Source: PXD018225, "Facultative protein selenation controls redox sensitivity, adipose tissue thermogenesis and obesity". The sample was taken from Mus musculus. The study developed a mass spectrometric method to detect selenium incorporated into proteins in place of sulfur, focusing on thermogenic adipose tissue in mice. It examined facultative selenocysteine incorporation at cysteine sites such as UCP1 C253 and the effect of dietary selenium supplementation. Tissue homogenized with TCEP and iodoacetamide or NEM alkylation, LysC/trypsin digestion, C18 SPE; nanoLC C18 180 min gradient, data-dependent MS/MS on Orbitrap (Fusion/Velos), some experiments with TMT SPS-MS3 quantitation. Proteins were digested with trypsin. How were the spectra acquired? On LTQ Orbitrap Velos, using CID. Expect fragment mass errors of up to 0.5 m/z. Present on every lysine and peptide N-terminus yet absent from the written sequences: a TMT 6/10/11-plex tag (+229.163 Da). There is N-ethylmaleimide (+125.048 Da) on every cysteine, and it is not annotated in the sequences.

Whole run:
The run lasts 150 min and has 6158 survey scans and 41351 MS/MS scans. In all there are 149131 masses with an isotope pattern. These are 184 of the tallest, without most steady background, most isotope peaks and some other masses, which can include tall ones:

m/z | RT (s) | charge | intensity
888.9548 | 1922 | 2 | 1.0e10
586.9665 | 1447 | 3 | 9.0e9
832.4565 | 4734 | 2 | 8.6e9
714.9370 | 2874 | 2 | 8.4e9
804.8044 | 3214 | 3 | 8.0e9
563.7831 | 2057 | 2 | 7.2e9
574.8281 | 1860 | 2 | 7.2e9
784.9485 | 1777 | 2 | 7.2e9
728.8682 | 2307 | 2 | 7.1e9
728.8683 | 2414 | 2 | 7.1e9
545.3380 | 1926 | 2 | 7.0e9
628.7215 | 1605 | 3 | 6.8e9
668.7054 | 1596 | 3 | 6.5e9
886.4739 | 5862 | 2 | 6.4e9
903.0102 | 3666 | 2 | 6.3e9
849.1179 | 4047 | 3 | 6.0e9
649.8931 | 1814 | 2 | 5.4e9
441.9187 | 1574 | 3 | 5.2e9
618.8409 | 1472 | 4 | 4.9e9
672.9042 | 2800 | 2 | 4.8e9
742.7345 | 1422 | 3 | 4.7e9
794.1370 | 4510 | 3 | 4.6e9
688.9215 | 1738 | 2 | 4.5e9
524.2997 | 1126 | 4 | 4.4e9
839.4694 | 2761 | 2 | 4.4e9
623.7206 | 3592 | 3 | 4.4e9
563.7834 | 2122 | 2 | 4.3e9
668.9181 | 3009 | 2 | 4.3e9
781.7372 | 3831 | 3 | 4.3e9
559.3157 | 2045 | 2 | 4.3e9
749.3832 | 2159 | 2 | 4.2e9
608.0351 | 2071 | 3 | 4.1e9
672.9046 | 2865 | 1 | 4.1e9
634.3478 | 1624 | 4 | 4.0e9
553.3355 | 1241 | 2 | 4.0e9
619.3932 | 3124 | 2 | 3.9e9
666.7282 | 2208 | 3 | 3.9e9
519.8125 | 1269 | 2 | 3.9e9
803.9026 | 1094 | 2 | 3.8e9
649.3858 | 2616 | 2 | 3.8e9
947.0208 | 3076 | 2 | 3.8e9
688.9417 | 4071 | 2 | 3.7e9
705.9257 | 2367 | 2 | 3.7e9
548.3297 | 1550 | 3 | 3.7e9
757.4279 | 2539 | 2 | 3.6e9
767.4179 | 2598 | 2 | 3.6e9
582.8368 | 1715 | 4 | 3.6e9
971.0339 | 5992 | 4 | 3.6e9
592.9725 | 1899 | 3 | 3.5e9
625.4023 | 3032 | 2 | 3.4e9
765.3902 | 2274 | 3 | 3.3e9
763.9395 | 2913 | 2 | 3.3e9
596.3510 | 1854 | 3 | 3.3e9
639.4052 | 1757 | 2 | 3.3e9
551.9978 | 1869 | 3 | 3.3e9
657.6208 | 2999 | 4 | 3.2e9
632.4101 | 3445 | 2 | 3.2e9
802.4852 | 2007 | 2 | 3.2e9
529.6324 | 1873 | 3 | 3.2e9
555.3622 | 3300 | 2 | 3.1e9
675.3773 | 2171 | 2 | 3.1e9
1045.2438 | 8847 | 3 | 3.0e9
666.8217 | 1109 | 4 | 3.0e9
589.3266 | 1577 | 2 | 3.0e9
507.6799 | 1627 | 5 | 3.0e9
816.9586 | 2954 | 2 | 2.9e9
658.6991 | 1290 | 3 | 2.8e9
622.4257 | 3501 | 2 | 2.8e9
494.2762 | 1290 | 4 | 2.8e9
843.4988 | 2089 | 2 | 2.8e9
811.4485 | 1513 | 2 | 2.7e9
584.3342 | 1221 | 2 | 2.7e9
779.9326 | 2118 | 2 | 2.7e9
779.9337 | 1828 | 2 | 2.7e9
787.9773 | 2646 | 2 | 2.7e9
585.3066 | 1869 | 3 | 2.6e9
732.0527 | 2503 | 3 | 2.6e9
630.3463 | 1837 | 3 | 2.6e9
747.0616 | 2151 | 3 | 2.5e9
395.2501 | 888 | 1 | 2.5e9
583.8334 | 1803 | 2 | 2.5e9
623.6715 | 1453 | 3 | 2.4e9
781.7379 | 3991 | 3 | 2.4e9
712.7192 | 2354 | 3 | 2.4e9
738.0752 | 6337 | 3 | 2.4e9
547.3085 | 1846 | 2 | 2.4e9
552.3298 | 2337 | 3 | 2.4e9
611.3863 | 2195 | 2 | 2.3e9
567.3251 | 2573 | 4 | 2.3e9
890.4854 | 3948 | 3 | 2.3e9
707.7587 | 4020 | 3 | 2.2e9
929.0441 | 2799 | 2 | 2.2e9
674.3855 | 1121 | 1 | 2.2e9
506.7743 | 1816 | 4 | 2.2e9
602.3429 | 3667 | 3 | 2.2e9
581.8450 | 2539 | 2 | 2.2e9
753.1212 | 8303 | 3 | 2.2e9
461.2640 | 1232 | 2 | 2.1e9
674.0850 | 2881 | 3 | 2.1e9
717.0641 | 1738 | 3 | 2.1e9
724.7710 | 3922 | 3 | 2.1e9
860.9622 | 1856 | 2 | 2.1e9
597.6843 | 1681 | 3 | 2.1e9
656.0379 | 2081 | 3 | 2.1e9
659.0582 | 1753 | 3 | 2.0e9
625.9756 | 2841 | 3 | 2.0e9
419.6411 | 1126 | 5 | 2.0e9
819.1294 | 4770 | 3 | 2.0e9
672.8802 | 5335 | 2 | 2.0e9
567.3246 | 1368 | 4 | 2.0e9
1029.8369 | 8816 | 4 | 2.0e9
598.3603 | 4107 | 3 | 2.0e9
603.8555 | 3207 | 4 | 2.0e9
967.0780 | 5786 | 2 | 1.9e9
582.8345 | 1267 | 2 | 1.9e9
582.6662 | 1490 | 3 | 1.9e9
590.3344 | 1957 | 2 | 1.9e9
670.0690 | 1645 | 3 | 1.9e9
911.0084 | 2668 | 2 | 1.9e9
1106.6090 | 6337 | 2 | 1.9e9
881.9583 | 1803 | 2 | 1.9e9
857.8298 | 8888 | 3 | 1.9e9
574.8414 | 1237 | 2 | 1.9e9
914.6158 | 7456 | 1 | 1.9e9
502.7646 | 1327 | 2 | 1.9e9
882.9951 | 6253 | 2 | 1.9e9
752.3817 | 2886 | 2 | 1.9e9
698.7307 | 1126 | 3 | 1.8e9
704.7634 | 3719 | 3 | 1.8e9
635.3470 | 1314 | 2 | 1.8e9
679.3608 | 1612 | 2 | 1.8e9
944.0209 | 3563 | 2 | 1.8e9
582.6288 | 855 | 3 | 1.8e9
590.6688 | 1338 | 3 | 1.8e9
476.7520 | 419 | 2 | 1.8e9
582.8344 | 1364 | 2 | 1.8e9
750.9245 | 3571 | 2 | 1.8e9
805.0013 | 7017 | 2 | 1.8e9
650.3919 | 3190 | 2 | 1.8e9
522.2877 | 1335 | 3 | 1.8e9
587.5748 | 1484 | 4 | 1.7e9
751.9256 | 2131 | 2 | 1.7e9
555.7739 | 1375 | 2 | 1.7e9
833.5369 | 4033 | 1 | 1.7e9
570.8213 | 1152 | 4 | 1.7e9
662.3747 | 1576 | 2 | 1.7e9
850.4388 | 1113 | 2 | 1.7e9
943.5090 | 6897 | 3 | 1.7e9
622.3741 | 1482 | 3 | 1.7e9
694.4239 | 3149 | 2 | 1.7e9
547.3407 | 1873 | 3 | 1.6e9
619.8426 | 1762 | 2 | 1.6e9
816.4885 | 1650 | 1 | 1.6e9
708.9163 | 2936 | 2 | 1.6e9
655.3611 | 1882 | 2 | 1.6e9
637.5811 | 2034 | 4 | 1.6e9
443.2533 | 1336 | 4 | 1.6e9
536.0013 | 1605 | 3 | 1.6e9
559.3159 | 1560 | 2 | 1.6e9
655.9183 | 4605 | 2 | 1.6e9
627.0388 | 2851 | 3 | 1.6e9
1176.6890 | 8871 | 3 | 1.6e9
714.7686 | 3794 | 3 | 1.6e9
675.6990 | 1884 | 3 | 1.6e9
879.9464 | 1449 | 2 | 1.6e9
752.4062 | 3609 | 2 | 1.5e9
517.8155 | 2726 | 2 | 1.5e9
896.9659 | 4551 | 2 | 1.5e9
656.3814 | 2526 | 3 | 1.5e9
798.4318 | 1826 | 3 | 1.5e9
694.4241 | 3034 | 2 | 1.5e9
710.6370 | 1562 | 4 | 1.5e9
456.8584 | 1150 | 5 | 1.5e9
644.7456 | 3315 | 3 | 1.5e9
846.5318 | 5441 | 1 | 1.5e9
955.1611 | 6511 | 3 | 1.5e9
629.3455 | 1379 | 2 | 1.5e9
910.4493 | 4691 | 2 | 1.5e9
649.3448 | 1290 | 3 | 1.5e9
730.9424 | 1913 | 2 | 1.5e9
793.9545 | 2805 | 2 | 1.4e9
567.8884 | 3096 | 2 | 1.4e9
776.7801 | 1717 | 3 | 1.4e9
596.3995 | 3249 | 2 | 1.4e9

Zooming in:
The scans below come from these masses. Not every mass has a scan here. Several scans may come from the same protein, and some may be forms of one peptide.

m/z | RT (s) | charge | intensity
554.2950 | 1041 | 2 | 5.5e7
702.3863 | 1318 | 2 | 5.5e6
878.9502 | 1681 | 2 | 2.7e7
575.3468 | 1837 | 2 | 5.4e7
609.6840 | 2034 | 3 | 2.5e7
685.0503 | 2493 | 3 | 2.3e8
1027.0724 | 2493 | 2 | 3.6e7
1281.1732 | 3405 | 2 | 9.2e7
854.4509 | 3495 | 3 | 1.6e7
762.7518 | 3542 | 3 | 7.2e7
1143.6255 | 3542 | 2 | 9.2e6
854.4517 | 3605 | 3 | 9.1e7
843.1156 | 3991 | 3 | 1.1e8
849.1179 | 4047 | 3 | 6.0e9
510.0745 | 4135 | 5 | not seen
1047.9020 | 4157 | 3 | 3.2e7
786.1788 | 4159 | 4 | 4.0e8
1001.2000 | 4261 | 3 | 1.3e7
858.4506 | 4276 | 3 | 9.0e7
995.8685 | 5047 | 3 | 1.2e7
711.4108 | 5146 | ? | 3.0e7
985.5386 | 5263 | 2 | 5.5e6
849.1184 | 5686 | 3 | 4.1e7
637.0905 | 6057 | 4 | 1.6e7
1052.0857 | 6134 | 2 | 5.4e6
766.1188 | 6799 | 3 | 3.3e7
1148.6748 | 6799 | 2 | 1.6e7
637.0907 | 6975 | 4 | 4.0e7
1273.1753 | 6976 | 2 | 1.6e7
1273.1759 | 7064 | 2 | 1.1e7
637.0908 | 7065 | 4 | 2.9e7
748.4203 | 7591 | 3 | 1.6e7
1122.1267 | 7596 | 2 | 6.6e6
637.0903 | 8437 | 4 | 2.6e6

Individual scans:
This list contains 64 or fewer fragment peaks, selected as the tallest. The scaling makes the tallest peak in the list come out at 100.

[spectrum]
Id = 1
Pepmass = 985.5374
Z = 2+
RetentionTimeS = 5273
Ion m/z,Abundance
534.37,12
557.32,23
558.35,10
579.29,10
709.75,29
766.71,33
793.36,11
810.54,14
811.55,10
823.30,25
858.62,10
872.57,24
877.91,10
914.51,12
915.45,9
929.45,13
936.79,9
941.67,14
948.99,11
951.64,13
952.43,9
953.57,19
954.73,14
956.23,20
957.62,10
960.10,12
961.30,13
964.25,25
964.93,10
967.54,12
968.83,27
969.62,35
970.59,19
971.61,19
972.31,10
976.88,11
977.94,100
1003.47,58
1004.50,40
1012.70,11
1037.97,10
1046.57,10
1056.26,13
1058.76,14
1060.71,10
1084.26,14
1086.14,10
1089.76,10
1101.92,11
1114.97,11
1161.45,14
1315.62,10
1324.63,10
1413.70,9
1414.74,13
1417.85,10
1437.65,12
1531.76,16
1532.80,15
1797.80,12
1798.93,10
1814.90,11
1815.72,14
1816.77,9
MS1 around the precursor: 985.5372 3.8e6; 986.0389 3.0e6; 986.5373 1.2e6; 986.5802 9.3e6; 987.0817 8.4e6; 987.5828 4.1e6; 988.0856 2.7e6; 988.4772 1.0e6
Fragment annotation: no ion series assigned
Proposed peptide: unknown

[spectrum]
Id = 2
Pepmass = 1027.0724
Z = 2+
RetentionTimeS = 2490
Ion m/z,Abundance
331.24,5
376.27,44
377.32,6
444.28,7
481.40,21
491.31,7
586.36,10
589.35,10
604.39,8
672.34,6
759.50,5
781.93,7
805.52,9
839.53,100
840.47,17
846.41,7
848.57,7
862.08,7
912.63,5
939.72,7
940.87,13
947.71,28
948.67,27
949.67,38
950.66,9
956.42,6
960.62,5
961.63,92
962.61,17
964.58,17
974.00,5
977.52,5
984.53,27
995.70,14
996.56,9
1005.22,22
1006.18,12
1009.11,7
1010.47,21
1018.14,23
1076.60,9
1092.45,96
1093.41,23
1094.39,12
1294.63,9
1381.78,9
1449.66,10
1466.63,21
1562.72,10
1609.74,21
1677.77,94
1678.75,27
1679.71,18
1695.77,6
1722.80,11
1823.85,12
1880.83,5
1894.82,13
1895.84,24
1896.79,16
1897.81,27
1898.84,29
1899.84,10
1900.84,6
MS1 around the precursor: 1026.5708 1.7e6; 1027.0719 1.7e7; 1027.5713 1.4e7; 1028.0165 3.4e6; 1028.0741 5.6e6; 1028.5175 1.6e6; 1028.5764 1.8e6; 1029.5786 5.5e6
Fragment annotation:
y1	376.27
y2	491.31
y3	604.39
y4	961.63
y5	1076.60
y7	1294.63
y8	1381.78
y9	1609.74
y9 2+	805.52
y10	1722.80
y10 2+	862.08
b1	331.24
b2	444.28
b3	672.34
b4	759.50
b5	846.41
b6	977.52
b7	1092.45
b8	1449.66
b9	1562.72
b9 2+	781.93
b10	1677.77
b10 2+	839.53
y3-H2O	586.36
p-H2O 2+	1018.14
y1 isotope	377.32
y4 isotope	962.61
b7 isotope	1093.41
b10 isotope	1678.75
Proposed peptide: TICSSMDKLDK, high, 99%
Source protein: Histidine--tRNA ligase, mitochondrial (Hars2, Q99KK9)

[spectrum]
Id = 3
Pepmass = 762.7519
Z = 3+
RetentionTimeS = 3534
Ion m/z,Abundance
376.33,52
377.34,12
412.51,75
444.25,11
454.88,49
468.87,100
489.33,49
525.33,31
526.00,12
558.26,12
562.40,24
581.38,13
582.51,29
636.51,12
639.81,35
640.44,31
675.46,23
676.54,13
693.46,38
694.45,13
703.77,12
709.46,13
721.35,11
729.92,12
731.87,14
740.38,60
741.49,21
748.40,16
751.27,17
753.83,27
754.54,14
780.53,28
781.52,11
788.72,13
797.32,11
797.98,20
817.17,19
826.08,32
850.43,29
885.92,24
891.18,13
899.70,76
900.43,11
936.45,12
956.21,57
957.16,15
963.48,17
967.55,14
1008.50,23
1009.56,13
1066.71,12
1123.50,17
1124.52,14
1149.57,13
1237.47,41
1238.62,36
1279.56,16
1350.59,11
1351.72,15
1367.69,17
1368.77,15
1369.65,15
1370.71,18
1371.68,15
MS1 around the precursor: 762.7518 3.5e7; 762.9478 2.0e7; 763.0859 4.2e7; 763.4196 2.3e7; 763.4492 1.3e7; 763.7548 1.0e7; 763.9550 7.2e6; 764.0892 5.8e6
Fragment annotation:
y1	376.33
y2	489.33
y3	636.51
y4	693.46
y5	780.53
y6	1008.50
y7	1123.50
y7 2+	562.40
y8	1237.47
y9	1350.59
b2	444.25
b3	581.38
b4	709.46
b5 2+	412.51
b6	936.45
b6 2+	468.87
b7 2+	525.33
b8 2+	582.51
b9 2+	639.81
b10 2+	753.83
b11 2+	797.32
b12 2+	826.08
b13 2+	899.70
b14 2+	956.21
y4-H2O	675.46
y1 isotope	377.34
y4-H2O isotope	676.54
y4 isotope	694.45
y5 isotope	781.52
y6 isotope	1009.56
y7 isotope	1124.52
y8 isotope	1238.62
Proposed peptide: ITHQNIINDCSGFIK, high, 99%
Source protein: Long-chain-fatty-acid--CoA ligase 1 (Acsl1, P41216)

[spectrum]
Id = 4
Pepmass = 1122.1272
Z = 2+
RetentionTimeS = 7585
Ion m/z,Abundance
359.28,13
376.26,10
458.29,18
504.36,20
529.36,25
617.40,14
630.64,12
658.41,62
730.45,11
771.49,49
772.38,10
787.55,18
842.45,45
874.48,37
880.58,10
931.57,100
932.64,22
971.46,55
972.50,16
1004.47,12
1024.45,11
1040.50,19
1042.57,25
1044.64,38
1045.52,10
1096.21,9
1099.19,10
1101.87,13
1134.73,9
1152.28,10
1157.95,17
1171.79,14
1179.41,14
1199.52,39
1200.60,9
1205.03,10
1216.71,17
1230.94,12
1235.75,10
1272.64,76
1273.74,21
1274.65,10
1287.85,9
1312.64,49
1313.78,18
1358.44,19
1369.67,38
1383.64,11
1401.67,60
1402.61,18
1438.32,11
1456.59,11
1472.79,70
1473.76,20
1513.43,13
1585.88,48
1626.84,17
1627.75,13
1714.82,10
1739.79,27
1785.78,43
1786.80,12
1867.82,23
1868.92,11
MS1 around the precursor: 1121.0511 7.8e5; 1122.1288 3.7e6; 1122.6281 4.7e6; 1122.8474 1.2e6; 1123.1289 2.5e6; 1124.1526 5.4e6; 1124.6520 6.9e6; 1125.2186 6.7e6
Fragment annotation:
y1	376.26
y2	504.36
y3	617.40
y4	730.45
y5	787.55
y6	874.48
y7	931.57
y8	1044.64
y9	1272.64
y10	1401.67
y11	1472.79
y12	1585.88
y13	1714.82
y14	1785.78
b1	359.28
b2	458.29
b3	529.36
b4	658.41
b5	771.49
b6	842.45
b7	971.46
b8	1199.52
b9	1312.64
b10	1369.67
b11	1456.59
b13	1626.84
b14	1739.79
b15	1867.82
y10-H2O	1383.64
b5 isotope	772.38
y7 isotope	932.64
b7 isotope	972.50
y8 isotope	1045.52
b8 isotope	1200.60
y9 isotope	1273.74
b9 isotope	1313.78
y10 isotope	1402.61
y11 isotope	1473.76
b13 isotope	1627.75
y14 isotope	1786.80
b15 isotope	1868.92
Proposed peptide: EVAELAECIGSGLIQK, high, 99%
Source protein: Long-chain-fatty-acid--CoA ligase 1 (Acsl1, P41216)

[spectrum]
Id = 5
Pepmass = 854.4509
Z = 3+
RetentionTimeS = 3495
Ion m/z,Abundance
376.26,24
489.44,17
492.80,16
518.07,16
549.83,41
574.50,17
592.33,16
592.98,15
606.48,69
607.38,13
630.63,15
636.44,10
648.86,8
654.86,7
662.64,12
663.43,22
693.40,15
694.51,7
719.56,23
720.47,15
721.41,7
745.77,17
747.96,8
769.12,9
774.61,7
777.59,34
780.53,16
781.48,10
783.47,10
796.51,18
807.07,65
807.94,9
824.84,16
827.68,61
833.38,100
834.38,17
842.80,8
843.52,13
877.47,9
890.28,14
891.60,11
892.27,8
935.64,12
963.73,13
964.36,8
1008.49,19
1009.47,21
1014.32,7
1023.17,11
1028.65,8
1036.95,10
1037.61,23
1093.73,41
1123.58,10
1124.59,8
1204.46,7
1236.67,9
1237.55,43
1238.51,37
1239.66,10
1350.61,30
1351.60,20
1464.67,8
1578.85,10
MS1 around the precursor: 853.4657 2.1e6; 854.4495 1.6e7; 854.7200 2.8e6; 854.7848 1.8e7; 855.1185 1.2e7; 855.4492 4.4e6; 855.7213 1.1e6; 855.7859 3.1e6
Against scan 3, this peptide measures about 275.10 Da heavier. Shared peaks include that scan's y2, y3, y4, y5, y6, y7, y8 and y9. Moved by the same mass, divided by the ion's charge: that scan's b5 2+ to 549.83 (b8 2+ here), b6 2+ to 606.48 (b9 2+ here), b9 2+ to 777.59 (b12 2+ here), b10 2+ to 891.60 (b13 2+ here), b13 2+ to 1036.95 (b16 2+ here).
Fragment annotation:
y1	376.26
y2	489.44
y3	636.44
y4	693.40
y5	780.53
y6	1008.49
y7	1123.58
y8	1237.55
y9	1350.61
y14 3+	648.86
b7 2+	492.80
b8 2+	549.83
b9 2+	606.48
b12 2+	777.59
b13 2+	891.60
b16 2+	1036.95
b17 2+	1093.73
b15 2+ or y14-H2O 2+	963.73
y4 isotope	694.51
y5 isotope	781.48
y7 isotope	1124.59
y8 isotope	1238.51
y9 isotope	1351.60
Proposed peptide: GAM[Oxidation]ITHQNIINDCSGFIK, high, 99%
Source protein: Long-chain-fatty-acid--CoA ligase 1 (Acsl1, P41216)

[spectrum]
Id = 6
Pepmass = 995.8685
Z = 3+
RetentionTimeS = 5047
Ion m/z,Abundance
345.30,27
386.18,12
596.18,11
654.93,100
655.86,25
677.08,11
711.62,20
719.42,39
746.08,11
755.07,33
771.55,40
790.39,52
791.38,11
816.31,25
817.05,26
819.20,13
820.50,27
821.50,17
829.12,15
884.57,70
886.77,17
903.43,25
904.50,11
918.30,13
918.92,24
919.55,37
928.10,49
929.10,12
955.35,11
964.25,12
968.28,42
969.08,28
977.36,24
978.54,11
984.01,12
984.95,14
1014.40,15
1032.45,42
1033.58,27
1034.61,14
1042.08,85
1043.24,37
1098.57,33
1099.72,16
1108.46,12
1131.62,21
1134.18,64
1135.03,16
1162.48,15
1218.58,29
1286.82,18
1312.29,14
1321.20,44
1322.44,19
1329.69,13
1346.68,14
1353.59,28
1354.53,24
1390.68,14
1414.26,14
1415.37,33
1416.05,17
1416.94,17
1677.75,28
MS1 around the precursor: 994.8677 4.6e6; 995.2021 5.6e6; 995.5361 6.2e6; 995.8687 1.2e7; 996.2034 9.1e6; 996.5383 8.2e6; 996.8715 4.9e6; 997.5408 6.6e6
Fragment annotation:
y3	345.30
y7	719.42
y8	790.39
y9	903.43
y10	1032.45
y11	1131.62
y12	1218.58
y13	1346.68
y16	1677.75
y20 2+	1108.46
y21 2+	1286.82
b3	771.55
b7 2+	654.93
b8 2+	711.62
b9 2+	755.07
b10 2+	820.50
b11 2+	884.57
b12 2+	928.10
b13 2+	977.36
b14 2+	1042.08
b15 2+	1098.57
b16 2+	1134.18
b17 2+	1162.48
b20 2+	1321.20
y10-H2O	1014.40
b12-H2O 2+	918.92
b20-H2O 2+	1312.29
a2 or b3 2+	386.18
y8 isotope	791.38
y9 isotope	904.50
y10 isotope	1033.58
Proposed peptide: ALKPPCDLSMQSVEIAGTTDGIR, high, 99%
Source protein: Long-chain-fatty-acid--CoA ligase 1 (Acsl1, P41216)

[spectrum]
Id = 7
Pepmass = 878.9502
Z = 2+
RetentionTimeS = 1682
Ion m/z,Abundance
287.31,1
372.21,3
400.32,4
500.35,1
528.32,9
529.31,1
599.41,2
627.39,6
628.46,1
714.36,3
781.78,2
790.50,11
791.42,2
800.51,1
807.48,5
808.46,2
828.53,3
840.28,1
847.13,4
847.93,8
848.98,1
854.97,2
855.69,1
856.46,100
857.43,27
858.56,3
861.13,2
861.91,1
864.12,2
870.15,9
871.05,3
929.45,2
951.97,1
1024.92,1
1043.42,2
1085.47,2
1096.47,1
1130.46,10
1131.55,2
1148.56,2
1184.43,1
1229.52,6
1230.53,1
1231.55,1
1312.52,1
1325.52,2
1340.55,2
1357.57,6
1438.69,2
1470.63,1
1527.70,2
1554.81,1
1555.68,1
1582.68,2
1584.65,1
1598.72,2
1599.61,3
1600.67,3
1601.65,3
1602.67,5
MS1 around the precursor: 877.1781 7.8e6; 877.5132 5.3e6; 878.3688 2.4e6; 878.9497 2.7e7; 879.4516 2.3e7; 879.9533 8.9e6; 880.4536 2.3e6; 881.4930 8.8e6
Fragment annotation:
y9	1043.42
y10	1130.46
y11	1229.52
y12	1357.57
b2	400.32
b3	528.32
b4	627.39
b5	714.36
b6	828.53
b11	1438.69
y12-NH3	1340.55
a2	372.21
a3	500.35
a4	599.41
p-H2O 2+	870.15
b3 isotope	529.31
b4 isotope	628.46
y10 isotope	1131.55
y11 isotope	1230.53
Proposed peptide: GIQVSNN[Deamidated]GPCLGSR, medium, 80%; alternatively other, very low, 20%
Source protein: Long-chain-fatty-acid--CoA ligase 1 (Acsl1, P41216), if the peptide is right

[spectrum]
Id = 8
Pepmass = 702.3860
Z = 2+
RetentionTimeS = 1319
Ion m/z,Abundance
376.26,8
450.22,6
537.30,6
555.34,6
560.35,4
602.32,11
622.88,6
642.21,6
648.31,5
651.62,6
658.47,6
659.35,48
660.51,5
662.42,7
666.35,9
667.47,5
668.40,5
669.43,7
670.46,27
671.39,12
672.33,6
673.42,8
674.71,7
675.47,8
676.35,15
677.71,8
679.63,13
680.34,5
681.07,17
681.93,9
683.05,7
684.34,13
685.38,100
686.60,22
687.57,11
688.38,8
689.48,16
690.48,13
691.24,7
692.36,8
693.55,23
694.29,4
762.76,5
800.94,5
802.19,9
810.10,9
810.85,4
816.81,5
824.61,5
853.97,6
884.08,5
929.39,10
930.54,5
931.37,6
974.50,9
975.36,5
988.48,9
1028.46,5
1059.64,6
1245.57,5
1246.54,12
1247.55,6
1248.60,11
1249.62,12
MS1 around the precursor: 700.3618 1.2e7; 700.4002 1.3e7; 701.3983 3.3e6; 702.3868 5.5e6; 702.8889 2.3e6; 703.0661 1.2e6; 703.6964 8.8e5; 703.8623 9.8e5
Fragment annotation:
y1	376.26
y4	802.19
y5	931.37
y6	988.48
b4	602.32
b6	929.39
b7	1028.46
y3-H2O	685.38
a5	673.42
p-H2O 2+	693.55
b6 isotope	930.54
Proposed peptide: GEGEVCVK, fairly high, 90%
Source protein: Long-chain-fatty-acid--CoA ligase 1 (Acsl1, P41216)

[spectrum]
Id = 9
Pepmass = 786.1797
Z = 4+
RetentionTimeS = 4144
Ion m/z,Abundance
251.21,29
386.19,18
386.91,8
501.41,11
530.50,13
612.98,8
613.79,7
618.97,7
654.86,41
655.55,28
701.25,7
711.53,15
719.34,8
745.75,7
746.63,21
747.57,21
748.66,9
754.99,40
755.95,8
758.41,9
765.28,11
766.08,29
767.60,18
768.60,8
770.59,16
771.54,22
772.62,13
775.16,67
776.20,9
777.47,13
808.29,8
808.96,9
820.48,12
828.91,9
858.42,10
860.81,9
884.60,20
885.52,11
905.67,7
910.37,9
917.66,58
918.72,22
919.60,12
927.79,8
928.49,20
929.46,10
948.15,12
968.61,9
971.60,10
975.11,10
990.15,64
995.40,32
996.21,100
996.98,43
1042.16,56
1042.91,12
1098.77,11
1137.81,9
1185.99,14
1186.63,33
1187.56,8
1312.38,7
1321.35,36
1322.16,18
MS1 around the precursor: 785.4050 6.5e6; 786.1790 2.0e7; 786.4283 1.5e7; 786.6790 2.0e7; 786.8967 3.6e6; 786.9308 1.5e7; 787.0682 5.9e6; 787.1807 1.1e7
Compared with scan 6, this peptide measures about 156.11 Da heavier. Recurring here: scan 6's b7 2+, b8 2+, b9 2+, b10 2+, b11 2+, b14 2+, b15 2+ and b20 2+. Shifted by that mass: that scan's y3 to 501.41 (y4 here).
Fragment annotation:
y4	501.41
y4 2+	251.21
y10 2+	530.50
y16 2+	860.81
y17 2+	917.66
y18 2+	975.11
y20 2+	1137.81
y21 2+	1185.99
y22 3+	910.37
y23 3+	948.15
b3	771.54
b7 2+	654.86
b8 2+	711.53
b9 2+	754.99
b10 2+	820.48
b11 2+	884.60
b14 2+	1042.16
b15 2+	1098.77
b20 2+	1321.35
b23 3+	990.15
y8-NH3	858.42
y15-H2O 2+	808.29
b13-H2O 2+	968.61
b20-H2O 2+	1312.38
b3 2+ or a2	386.19
y9-H2O or b12 2+	928.49
b3 isotope	772.62
Proposed peptide: ALKPPCDLSMQSVEIAGTTDGIRR, high, 99%
Source protein: Long-chain-fatty-acid--CoA ligase 1 (Acsl1, P41216)

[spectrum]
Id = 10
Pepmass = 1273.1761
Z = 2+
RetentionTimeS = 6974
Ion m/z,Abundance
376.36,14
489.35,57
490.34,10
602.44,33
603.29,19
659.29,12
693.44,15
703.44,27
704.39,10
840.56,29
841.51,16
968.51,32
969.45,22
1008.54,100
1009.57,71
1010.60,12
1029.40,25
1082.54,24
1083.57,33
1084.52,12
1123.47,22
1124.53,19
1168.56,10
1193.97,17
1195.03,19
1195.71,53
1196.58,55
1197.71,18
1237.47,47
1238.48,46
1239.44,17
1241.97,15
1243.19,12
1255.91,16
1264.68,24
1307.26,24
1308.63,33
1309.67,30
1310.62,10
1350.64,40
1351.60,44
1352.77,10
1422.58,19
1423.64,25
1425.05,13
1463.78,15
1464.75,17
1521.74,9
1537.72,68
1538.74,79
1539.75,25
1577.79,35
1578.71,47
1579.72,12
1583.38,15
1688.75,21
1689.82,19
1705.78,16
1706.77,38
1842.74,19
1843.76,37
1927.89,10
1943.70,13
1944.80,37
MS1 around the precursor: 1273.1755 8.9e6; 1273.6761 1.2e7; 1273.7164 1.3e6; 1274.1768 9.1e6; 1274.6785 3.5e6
Against scan 5, this peptide measures about 15.99 Da lighter. Recurring here: scan 5's y1, y4, y6, y7, y8 and y9.
Fragment annotation:
y1	376.36
y4	693.44
y6	1008.54
y7	1123.47
y8	1237.47
y9	1350.64
y10	1463.78
y11	1577.79
y12	1705.78
y13	1842.74
b4	602.44
b5	703.44
b6	840.56
b7	968.51
b8	1082.54
b9	1195.71
b10	1308.63
b11	1422.58
b12	1537.72
y12-NH3	1688.75
y2 or b3	489.35
y15 2+ or b16 2+	1029.40
b5 isotope	704.39
b6 isotope	841.51
b7 isotope	969.45
y6 isotope	1009.57
y7 isotope	1124.53
b10 isotope	1309.67
y10 isotope	1464.75
b12 isotope	1538.74
y12-NH3 isotope	1689.82
Proposed peptide: GAMITHQNIINDCSGFIK, high, 99%
Source protein: Long-chain-fatty-acid--CoA ligase 1 (Acsl1, P41216)

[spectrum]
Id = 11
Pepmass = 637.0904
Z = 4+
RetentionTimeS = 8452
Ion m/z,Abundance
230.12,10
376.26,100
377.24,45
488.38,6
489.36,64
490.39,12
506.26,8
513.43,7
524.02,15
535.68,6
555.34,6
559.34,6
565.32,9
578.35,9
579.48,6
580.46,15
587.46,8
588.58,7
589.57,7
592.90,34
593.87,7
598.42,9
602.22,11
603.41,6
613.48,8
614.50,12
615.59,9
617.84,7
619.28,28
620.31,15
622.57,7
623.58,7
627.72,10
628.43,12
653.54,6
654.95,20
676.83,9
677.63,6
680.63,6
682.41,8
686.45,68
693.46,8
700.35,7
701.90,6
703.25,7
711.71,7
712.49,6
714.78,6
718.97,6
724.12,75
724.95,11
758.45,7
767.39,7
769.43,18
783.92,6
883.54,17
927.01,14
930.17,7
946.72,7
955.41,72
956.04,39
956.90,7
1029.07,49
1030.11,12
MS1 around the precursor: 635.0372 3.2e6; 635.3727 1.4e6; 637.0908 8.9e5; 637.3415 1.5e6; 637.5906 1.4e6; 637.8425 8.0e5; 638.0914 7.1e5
The same neutral mass as scan 10, in a different charge state, but 25 min later. Recurring here: scan 10's b4, y1 and y4.
Fragment annotation:
y1	376.26
y2	489.36
y4	693.46
y15 3+	686.45
b4	602.22
b9 2+	598.42
b10 2+	654.95
b12 2+	769.43
b13 2+	883.54
b14 2+	927.01
b15 2+	955.41
y8 2+ or y3-NH3	619.28
y15 2+ or b16 2+	1029.07
y2 isotope	490.39
Proposed peptide: GAMITHQNIINDCSGFIK, high, 99%
Source protein: Long-chain-fatty-acid--CoA ligase 1 (Acsl1, P41216)

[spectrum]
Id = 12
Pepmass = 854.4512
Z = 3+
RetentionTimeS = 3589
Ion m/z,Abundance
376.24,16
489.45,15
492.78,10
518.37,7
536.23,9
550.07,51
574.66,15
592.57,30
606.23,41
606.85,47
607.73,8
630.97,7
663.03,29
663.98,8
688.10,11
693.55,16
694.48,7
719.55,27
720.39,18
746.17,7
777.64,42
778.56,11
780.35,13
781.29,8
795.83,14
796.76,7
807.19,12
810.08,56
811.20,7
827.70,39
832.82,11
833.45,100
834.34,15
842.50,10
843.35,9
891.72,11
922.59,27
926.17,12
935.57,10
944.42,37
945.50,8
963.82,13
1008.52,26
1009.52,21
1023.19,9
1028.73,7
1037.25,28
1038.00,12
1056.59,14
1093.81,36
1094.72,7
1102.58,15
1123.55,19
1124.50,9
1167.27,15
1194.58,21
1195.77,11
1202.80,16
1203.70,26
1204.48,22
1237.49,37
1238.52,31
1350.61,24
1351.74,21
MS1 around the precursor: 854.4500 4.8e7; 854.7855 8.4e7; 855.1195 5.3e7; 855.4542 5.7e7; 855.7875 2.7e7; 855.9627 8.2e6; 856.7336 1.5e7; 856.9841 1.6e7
Same precursor as scan 5, but 2 min later. Recurring here: scan 5's y1, y2, y4, y5, y6, y7, y8 and y9.
Fragment annotation:
y1	376.24
y2	489.45
y4	693.55
y5	780.35
y6	1008.52
y7	1123.55
y8	1237.49
y9	1350.61
y16 2+	1102.58
b7 2+	492.78
b8 2+	550.07
b9 2+	606.23
b10 2+	663.03
b12 2+	777.64
b13 2+	891.72
b16 2+	1037.25
b17 2+	1093.81
b14-H2O 2+	926.17
y4 isotope	694.48
y5 isotope	781.29
y7 isotope	1124.50
y8 isotope	1238.52
y9 isotope	1351.74
Proposed peptide: GAM[Oxidation]ITHQNIINDCSGFIK, high, 99%
Source protein: Long-chain-fatty-acid--CoA ligase 1 (Acsl1, P41216)

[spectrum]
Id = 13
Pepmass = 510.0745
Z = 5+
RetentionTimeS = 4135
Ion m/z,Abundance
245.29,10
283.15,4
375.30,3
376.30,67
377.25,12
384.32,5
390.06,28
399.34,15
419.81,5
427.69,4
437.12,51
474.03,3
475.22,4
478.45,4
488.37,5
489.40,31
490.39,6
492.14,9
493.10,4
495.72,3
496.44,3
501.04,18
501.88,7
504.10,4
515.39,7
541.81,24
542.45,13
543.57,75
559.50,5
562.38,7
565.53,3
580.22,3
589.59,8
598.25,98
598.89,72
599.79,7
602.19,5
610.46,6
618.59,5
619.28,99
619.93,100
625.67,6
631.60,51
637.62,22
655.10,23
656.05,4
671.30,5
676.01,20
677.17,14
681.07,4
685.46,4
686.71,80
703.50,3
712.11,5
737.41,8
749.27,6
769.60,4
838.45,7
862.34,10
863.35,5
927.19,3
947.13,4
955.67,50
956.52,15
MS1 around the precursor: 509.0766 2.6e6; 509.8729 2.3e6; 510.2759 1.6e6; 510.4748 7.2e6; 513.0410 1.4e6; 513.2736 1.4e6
Fragment annotation:
y1	376.30
y2	489.40
y9 2+	676.01
y15 3+	686.71
b5	703.50
b8 2+	541.81
b9 2+	598.25
b10 2+	655.10
b11 2+	712.11
b12 2+	769.60
b14 2+	927.19
b15 2+	955.67
b5-H2O	685.46
y2 2+ or b3 2+	245.29
y8 2+ or y3-NH3	619.28
y1 isotope	377.25
y2 isotope	490.39
Proposed peptide: GAMITHQNIINDCSGFIK via the M+1 peak, high, 99%
Source protein: Long-chain-fatty-acid--CoA ligase 1 (Acsl1, P41216)

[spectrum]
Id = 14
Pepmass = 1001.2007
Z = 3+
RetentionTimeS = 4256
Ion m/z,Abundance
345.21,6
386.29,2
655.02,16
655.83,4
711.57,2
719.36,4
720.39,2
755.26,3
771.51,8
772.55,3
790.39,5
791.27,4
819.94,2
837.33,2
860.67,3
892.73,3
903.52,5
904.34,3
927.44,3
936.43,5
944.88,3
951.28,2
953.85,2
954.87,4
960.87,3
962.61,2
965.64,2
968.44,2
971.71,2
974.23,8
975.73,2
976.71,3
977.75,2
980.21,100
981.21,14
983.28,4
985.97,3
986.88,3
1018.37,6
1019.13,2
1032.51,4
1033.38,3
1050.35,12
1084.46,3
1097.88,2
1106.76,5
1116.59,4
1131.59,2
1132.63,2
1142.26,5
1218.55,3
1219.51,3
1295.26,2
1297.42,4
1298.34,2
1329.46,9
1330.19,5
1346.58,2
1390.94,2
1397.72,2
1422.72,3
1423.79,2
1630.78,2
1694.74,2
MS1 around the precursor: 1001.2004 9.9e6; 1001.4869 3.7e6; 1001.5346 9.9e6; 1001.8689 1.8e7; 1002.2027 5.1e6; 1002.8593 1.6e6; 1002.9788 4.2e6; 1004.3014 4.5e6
Relative to scan 6, this peptide measures about 16.00 Da heavier. Shared peaks include that scan's b7 2+, y3, y7, y8, y9, y10, y11 and y12. Shifted by that mass, divided by the ion's charge: that scan's b11 2+ to 892.73, b14 2+ to 1050.35, b15 2+ to 1106.76, b16 2+ to 1142.26, b20 2+ to 1329.46.
Fragment annotation:
y3	345.21
y7	719.36
y8	790.39
y9	903.52
y10	1032.51
y11	1131.59
y12	1218.55
b3	771.51
b5	965.64
b7 2+	655.02
b11 2+	892.73
b14 2+	1050.35
b15 2+	1106.76
b16 2+	1142.26
b20 2+	1329.46
y7 isotope	720.39
b3 isotope	772.55
y9 isotope	904.34
y10 isotope	1033.38
y11 isotope	1132.63
Proposed peptide: ALKPPCDLSM[Oxidation]QSVEIAGTTDGIR, high, 99%
Source protein: Long-chain-fatty-acid--CoA ligase 1 (Acsl1, P41216)

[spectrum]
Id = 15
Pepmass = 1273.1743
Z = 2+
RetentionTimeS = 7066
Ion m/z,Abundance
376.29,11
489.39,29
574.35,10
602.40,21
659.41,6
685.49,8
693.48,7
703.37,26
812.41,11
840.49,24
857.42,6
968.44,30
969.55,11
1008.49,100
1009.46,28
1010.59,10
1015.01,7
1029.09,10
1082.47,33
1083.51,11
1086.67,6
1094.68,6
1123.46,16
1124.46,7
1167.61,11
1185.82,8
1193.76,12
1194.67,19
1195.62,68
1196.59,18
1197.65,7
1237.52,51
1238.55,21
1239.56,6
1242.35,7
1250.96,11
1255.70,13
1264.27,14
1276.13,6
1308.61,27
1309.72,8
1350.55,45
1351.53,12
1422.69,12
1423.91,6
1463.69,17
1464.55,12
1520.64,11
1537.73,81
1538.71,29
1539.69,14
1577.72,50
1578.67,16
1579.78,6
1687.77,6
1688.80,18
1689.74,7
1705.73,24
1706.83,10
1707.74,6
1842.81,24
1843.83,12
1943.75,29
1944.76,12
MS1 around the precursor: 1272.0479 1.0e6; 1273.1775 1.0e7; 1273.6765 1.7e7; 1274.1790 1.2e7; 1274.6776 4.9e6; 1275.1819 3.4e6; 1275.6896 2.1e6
The same neutral mass as scan 11, in a different charge state, but 23 min earlier. Shared peaks include that scan's b4, y1, y2 and y4.
Fragment annotation:
y1	376.29
y2	489.39
y4	693.48
y6	1008.49
y7	1123.46
y8	1237.52
y9	1350.55
y10	1463.69
y11	1577.72
y12	1705.73
y13	1842.81
y16 2+	1094.68
b4	602.40
b5	703.37
b6	840.49
b7	968.44
b8	1082.47
b9	1195.62
b10	1308.61
b11	1422.69
b12	1537.73
y12-H2O	1687.77
y12-NH3	1688.80
b5-H2O	685.49
b12-NH3	1520.64
a4	574.35
a6	812.41
a9	1167.61
y15 2+ or b16 2+	1029.09
p-H2O 2+	1264.27
b7 isotope	969.55
y6 isotope	1009.46
b8 isotope	1083.51
y7 isotope	1124.46
b9 isotope	1196.59
y8 isotope	1238.55
b10 isotope	1309.72
y9 isotope	1351.53
y10 isotope	1464.55
b12 isotope	1538.71
y11 isotope	1578.67
y12-NH3 isotope	1689.74
y12 isotope	1706.83
y13 isotope	1843.83
Proposed peptide: GAMITHQNIINDCSGFIK, high, 99%
Source protein: Long-chain-fatty-acid--CoA ligase 1 (Acsl1, P41216)

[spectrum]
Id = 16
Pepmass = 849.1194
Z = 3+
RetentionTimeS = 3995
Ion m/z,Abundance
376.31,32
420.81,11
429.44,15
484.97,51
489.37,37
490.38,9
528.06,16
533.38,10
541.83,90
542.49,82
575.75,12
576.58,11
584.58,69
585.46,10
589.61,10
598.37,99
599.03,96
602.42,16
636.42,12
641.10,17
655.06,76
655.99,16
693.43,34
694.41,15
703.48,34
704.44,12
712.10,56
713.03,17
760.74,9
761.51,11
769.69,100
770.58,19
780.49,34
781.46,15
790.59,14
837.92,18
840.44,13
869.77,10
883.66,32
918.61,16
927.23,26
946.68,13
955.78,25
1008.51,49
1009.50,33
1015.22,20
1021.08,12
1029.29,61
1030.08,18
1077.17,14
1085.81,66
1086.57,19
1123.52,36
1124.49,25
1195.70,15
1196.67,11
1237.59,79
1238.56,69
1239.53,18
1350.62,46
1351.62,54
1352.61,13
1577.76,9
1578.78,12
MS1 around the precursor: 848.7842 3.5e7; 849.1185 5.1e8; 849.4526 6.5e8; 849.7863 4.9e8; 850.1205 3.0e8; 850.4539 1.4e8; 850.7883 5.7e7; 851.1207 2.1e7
Same neutral mass as scan 10, in a different charge state, but 50 min earlier. Shared peaks include that scan's b9, y1, y4, y6, y7, y8, y9 and y11.
Fragment annotation:
y1	376.31
y2	489.37
y3	636.42
y4	693.43
y5	780.49
y6	1008.51
y7	1123.52
y8	1237.59
y9	1350.62
y11	1577.76
b4	602.42
b5	703.48
b6	840.44
b6 2+	420.81
b7 2+	484.97
b8 2+	541.83
b9	1195.70
b9 2+	598.37
b10 2+	655.06
b11 2+	712.10
b12 2+	769.69
b13 2+	883.66
b14 2+	927.23
b15 2+	955.78
b17 2+	1085.81
b15-H2O 2+	946.68
y15 2+ or b16 2+	1029.29
y2 isotope	490.38
y4 isotope	694.41
b5 isotope	704.44
y5 isotope	781.46
y6 isotope	1009.50
y7 isotope	1124.49
b9 isotope	1196.67
y8 isotope	1238.56
Proposed peptide: GAMITHQNIINDCSGFIK, high, 99%
Source protein: Long-chain-fatty-acid--CoA ligase 1 (Acsl1, P41216)

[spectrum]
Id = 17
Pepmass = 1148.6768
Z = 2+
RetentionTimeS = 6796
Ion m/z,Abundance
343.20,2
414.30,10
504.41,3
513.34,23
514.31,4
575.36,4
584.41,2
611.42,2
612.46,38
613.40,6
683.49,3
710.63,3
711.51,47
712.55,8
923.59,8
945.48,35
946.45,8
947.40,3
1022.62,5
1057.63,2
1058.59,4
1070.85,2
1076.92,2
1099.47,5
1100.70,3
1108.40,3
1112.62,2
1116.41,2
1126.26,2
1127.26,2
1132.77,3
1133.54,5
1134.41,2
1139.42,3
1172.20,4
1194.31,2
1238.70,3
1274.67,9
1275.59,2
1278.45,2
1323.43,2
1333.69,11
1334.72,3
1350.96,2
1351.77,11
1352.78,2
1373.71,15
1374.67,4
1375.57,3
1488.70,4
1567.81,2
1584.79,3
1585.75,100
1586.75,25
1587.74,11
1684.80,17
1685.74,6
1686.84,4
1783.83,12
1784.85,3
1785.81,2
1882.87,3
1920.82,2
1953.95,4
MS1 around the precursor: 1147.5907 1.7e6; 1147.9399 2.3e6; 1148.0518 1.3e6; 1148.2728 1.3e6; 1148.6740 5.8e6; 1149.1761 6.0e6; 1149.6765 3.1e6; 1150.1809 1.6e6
Fragment annotation:
y2	504.41
y3	575.36
y6	945.48
y7	1058.59
y9	1274.67
y10	1373.71
y11	1488.70
y12	1585.75
y13	1684.80
y14	1783.83
y16	1953.95
b1	343.20
b2	414.30
b3	513.34
b4	612.46
b5	711.51
b7	923.59
b8	1022.62
b10	1238.70
b11	1351.77
y12-H2O	1567.81
b11-H2O	1333.69
a4	584.41
a5	683.49
b3 isotope	514.31
b4 isotope	613.40
b5 isotope	712.55
y6 isotope	946.45
y9 isotope	1275.59
b11-H2O isotope	1334.72
b11 isotope	1352.78
y10 isotope	1374.67
y12 isotope	1586.75
y13 isotope	1685.74
y14 isotope	1784.85
Proposed peptide: IAVVVPDVESLPSWAQK, high, 99%
Source protein: Long-chain-fatty-acid--CoA ligase 1 (Acsl1, P41216)

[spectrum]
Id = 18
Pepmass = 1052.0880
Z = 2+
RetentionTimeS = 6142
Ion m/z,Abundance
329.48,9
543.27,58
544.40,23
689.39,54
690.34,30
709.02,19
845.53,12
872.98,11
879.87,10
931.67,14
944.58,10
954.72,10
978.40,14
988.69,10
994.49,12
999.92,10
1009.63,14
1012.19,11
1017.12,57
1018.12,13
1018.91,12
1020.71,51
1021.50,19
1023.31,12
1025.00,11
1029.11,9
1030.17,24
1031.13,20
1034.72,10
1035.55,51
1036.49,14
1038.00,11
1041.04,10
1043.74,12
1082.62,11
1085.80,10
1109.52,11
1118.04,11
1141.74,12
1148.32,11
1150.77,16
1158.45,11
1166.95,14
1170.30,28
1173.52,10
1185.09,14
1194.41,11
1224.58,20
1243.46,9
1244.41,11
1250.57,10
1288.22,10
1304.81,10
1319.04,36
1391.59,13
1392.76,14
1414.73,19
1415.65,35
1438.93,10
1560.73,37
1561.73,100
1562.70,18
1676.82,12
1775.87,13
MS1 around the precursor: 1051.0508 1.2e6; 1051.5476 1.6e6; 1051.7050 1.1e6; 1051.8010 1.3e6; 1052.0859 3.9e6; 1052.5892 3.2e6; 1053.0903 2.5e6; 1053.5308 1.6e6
Fragment annotation:
y4	689.39
y6	845.53
y12	1560.73
b3	543.27
b11	1414.73
b3 isotope	544.40
y4 isotope	690.34
Proposed peptide: VVDGIFAVCGVPESK, high, 98%
Source protein: Histidine--tRNA ligase, mitochondrial (Hars2, Q99KK9)

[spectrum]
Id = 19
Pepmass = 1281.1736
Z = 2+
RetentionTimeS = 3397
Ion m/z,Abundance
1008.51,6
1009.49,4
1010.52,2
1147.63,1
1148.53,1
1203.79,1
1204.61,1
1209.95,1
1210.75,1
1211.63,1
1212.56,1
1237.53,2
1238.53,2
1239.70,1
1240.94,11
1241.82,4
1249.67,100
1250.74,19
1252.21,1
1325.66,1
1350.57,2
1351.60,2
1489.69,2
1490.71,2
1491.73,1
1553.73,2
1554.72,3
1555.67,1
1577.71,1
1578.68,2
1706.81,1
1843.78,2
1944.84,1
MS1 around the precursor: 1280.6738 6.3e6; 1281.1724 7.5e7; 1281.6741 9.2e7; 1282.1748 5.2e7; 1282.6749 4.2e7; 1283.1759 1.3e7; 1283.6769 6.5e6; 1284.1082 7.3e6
Against scan 10, this peptide measures about 16.00 Da heavier. The peaks in common include that scan's y6 and y8. Moved by the same mass: that scan's b9 to 1211.63, b12 to 1553.73.
Fragment annotation:
y6	1008.51
y8	1237.53
b9	1211.63
b12	1553.73
y6 isotope	1009.49
Proposed peptide: GAM[Oxidation]ITHQNIINDCSGFIK, low, 60%; alternatively other, low, 40%
Source protein: Long-chain-fatty-acid--CoA ligase 1 (Acsl1, P41216), if the peptide is right

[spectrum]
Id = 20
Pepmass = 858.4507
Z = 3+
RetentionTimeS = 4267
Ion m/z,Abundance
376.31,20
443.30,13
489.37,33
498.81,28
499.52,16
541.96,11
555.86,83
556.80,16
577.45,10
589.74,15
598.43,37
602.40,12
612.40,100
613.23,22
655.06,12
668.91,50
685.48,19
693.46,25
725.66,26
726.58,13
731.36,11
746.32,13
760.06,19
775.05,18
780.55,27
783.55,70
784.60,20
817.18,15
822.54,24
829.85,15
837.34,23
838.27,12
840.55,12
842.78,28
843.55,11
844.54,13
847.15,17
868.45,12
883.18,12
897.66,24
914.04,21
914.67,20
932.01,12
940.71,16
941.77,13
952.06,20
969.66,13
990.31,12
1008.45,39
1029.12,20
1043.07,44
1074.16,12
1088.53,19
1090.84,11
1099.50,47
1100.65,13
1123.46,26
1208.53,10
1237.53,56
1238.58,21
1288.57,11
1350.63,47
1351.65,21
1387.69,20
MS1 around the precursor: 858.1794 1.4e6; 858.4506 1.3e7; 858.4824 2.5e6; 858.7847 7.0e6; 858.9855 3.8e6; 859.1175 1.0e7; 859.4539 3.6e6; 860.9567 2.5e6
Relative to scan 10, the neutral mass is about 27.99 Da heavier. The peaks in common include scan 10's b4, y1, y4, y6, y7, y8 and y9. Moved by the same mass: that scan's b5 to 731.36, b6 to 868.45.
Fragment annotation:
y1	376.31
y2	489.37
y4	693.46
y5	780.55
y6	1008.45
y7	1123.46
y8	1237.53
y9	1350.63
b4	602.40
b5	731.36
b6	868.45
b7 2+	498.81
b8 2+	555.86
b9 2+	612.40
b10 2+	668.91
b12 2+	783.55
b13 2+	897.66
b15 2+	969.66
b17 2+	1099.50
b14-H2O 2+	932.01
y15 2+ or b16 2+	1043.07
y8 isotope	1238.58
y9 isotope	1351.65
Proposed peptide: GAMIT[Formyl]HQNIINDCSGFIK, medium, 80%; alternatively other, very low, 20%
Source protein: Long-chain-fatty-acid--CoA ligase 1 (Acsl1, P41216), if the peptide is right

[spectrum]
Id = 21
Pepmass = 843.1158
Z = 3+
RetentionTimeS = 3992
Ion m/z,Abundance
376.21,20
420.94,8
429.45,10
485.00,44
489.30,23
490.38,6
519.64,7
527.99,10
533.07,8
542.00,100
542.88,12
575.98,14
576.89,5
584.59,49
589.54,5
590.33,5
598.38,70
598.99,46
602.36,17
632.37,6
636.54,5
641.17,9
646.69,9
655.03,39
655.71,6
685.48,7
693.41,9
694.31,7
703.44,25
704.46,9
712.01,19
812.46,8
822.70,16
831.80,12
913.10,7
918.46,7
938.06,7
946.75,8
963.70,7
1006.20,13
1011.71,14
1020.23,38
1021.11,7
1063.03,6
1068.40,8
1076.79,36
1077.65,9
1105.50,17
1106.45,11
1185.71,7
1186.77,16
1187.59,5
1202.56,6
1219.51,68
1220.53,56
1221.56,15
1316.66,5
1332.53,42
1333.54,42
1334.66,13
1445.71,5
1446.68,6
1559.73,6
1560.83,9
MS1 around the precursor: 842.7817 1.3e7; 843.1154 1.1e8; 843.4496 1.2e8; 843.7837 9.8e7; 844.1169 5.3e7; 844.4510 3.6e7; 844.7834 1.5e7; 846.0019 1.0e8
Relative to scan 11, this peptide measures about 18.01 Da lighter. Recurring here: that scan's b4, b9 2+, b10 2+, y1, y2 and y4.
Fragment annotation:
y1	376.21
y2	489.30
y4	693.41
y7	1105.50
y8	1219.51
y9	1332.53
y10	1445.71
y11	1559.73
y13 2+	913.10
y14 2+	963.70
b4	602.36
b5	703.44
b7 2+	485.00
b8 2+	542.00
b9 2+	598.38
b10 2+	655.03
b11 2+	712.01
b17 2+	1076.79
y8-NH3	1202.56
b5-H2O	685.48
a6	812.46
y15 2+ or b16 2+	1020.23
y2 isotope	490.38
b5 isotope	704.46
y7 isotope	1106.45
y8 isotope	1220.53
y9 isotope	1333.54
y10 isotope	1446.68
Proposed peptide: GAMITHQNIIND[Dehydrated]CSGFIK, medium, 65%; alternatively GAMITHQNIINDCS[Dehydrated]GFIK, very low, 20%
Source protein: Long-chain-fatty-acid--CoA ligase 1 (Acsl1, P41216)

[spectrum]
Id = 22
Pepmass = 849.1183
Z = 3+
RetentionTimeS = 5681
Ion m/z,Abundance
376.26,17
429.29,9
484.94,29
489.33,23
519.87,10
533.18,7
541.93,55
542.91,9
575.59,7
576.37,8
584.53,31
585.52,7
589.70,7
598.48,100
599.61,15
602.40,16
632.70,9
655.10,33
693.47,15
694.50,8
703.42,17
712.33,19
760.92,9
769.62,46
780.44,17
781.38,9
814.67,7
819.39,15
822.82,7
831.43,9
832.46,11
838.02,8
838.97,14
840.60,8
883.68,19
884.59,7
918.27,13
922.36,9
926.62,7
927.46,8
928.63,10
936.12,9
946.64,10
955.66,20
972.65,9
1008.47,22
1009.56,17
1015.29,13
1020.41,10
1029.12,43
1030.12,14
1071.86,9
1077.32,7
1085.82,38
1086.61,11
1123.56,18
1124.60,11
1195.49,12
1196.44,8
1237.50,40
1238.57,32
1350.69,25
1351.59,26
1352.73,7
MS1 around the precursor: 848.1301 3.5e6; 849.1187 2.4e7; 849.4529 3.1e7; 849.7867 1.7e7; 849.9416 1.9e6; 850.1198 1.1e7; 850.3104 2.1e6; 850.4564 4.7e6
The same neutral mass as scan 11, in a different charge state, but 46 min earlier. Recurring here: scan 11's b9 2+, b10 2+, b12 2+, b13 2+, b15 2+, y1, y2 and y4.
Fragment annotation:
y1	376.26
y2	489.33
y4	693.47
y5	780.44
y6	1008.47
y7	1123.56
y8	1237.50
y9	1350.69
y13 2+	922.36
y14 2+	972.65
b4	602.40
b5	703.42
b6	840.60
b7 2+	484.94
b8 2+	541.93
b9 2+	598.48
b10 2+	655.10
b12 2+	769.62
b13 2+	883.68
b15 2+	955.66
b17 2+	1085.82
b15-H2O 2+	946.64
b16 2+ or y15 2+	1029.12
y4 isotope	694.50
y5 isotope	781.38
y6 isotope	1009.56
y7 isotope	1124.60
y8 isotope	1238.57
y9 isotope	1351.59
Proposed peptide: GAMITHQNIINDCSGFIK, high, 99%
Source protein: Long-chain-fatty-acid--CoA ligase 1 (Acsl1, P41216)

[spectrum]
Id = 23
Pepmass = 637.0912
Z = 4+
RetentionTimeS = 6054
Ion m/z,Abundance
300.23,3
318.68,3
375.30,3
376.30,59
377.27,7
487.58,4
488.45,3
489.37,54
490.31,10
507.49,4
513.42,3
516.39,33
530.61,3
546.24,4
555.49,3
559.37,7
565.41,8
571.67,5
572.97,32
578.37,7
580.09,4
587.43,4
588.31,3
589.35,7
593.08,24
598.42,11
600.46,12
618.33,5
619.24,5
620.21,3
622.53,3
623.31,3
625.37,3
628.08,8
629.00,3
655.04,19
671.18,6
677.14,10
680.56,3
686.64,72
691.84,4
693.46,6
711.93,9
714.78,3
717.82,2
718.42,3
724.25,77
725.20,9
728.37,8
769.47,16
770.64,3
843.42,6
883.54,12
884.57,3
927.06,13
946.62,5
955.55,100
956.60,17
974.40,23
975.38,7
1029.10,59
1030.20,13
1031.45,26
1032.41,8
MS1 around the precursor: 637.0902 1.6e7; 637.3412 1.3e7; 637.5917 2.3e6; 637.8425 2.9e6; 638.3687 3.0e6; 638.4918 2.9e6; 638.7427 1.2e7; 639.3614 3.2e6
Same neutral mass as scan 16, in a different charge state, but 34 min later. Recurring here: that scan's b10 2+, b11 2+, b12 2+, b13 2+, b14 2+, b15 2+, y1 and y4.
Fragment annotation:
y1	376.30
y4	693.46
y15 3+	686.64
b9 2+	598.42
b10 2+	655.04
b11 2+	711.93
b12 2+	769.47
b13 2+	883.54
b14 2+	927.06
b15 2+	955.55
y2 or b3	489.37
y15 2+ or b16 2+	1029.10
y1 isotope	377.27
Proposed peptide: GAMITHQNIINDCSGFIK, high, 99%
Source protein: Long-chain-fatty-acid--CoA ligase 1 (Acsl1, P41216)

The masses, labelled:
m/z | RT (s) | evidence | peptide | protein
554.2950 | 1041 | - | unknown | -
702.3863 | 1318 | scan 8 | GEGEVCVK | Acsl1
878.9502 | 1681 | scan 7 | GIQVSNN[Deamidated]GPCLGSR (uncertain) | Acsl1, if the peptide is right
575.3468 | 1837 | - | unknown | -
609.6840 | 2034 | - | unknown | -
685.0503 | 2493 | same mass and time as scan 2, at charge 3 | TICSSMDKLDK | Hars2
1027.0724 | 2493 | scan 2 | TICSSMDKLDK | Hars2
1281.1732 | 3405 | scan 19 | GAM[Oxidation]ITHQNIINDCSGFIK (uncertain) | Acsl1, if the peptide is right
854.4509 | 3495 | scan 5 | GAM[Oxidation]ITHQNIINDCSGFIK | Acsl1
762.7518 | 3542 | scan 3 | ITHQNIINDCSGFIK | Acsl1
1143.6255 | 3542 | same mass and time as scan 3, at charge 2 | ITHQNIINDCSGFIK | Acsl1
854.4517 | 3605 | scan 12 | GAM[Oxidation]ITHQNIINDCSGFIK | Acsl1
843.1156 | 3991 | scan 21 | GAMITHQNIIND[Dehydrated]CSGFIK (site uncertain) | Acsl1
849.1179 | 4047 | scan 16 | GAMITHQNIINDCSGFIK | Acsl1
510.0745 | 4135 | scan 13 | GAMITHQNIINDCSGFIK via the M+1 peak | Acsl1
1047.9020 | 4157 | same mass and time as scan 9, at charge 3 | ALKPPCDLSMQSVEIAGTTDGIRR | Acsl1
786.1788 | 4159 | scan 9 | ALKPPCDLSMQSVEIAGTTDGIRR | Acsl1
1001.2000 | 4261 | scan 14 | ALKPPCDLSM[Oxidation]QSVEIAGTTDGIR | Acsl1
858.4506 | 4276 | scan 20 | GAMIT[Formyl]HQNIINDCSGFIK (uncertain) | Acsl1, if the peptide is right
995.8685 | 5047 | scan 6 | ALKPPCDLSMQSVEIAGTTDGIR | Acsl1
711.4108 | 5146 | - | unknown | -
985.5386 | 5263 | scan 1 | unknown | -
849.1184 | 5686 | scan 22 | GAMITHQNIINDCSGFIK | Acsl1
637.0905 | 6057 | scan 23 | GAMITHQNIINDCSGFIK | Acsl1
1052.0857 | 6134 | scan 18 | VVDGIFAVCGVPESK | Hars2
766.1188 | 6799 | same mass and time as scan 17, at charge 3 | IAVVVPDVESLPSWAQK | Acsl1
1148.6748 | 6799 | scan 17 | IAVVVPDVESLPSWAQK | Acsl1
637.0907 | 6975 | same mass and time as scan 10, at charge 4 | GAMITHQNIINDCSGFIK | Acsl1
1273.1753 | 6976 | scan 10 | GAMITHQNIINDCSGFIK | Acsl1
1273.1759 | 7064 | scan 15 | GAMITHQNIINDCSGFIK | Acsl1
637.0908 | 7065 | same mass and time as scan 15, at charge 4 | GAMITHQNIINDCSGFIK | Acsl1
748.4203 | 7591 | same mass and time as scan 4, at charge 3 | EVAELAECIGSGLIQK | Acsl1
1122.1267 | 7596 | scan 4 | EVAELAECIGSGLIQK | Acsl1
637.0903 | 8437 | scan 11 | GAMITHQNIINDCSGFIK | Acsl1

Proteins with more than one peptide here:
- Scans 2 and 18: 2 peptides of Histidine--tRNA ligase, mitochondrial (Hars2, Q99KK9). These scans cover residues 216-230 and 233-243 of its 505 residues.
- Scans 3, 4, 5, 6, 8, 9, 10, 11, 12, 13, 14, 15, 16, 17, 21, 22 and 23: 7 peptides of Long-chain-fatty-acid--CoA ligase 1 (Acsl1, P41216). These scans cover residues 50-73, 126-141, 286-303, 505-512 and 599-615 of its 699 residues. Scans 7, 19 and 20 may belong here too.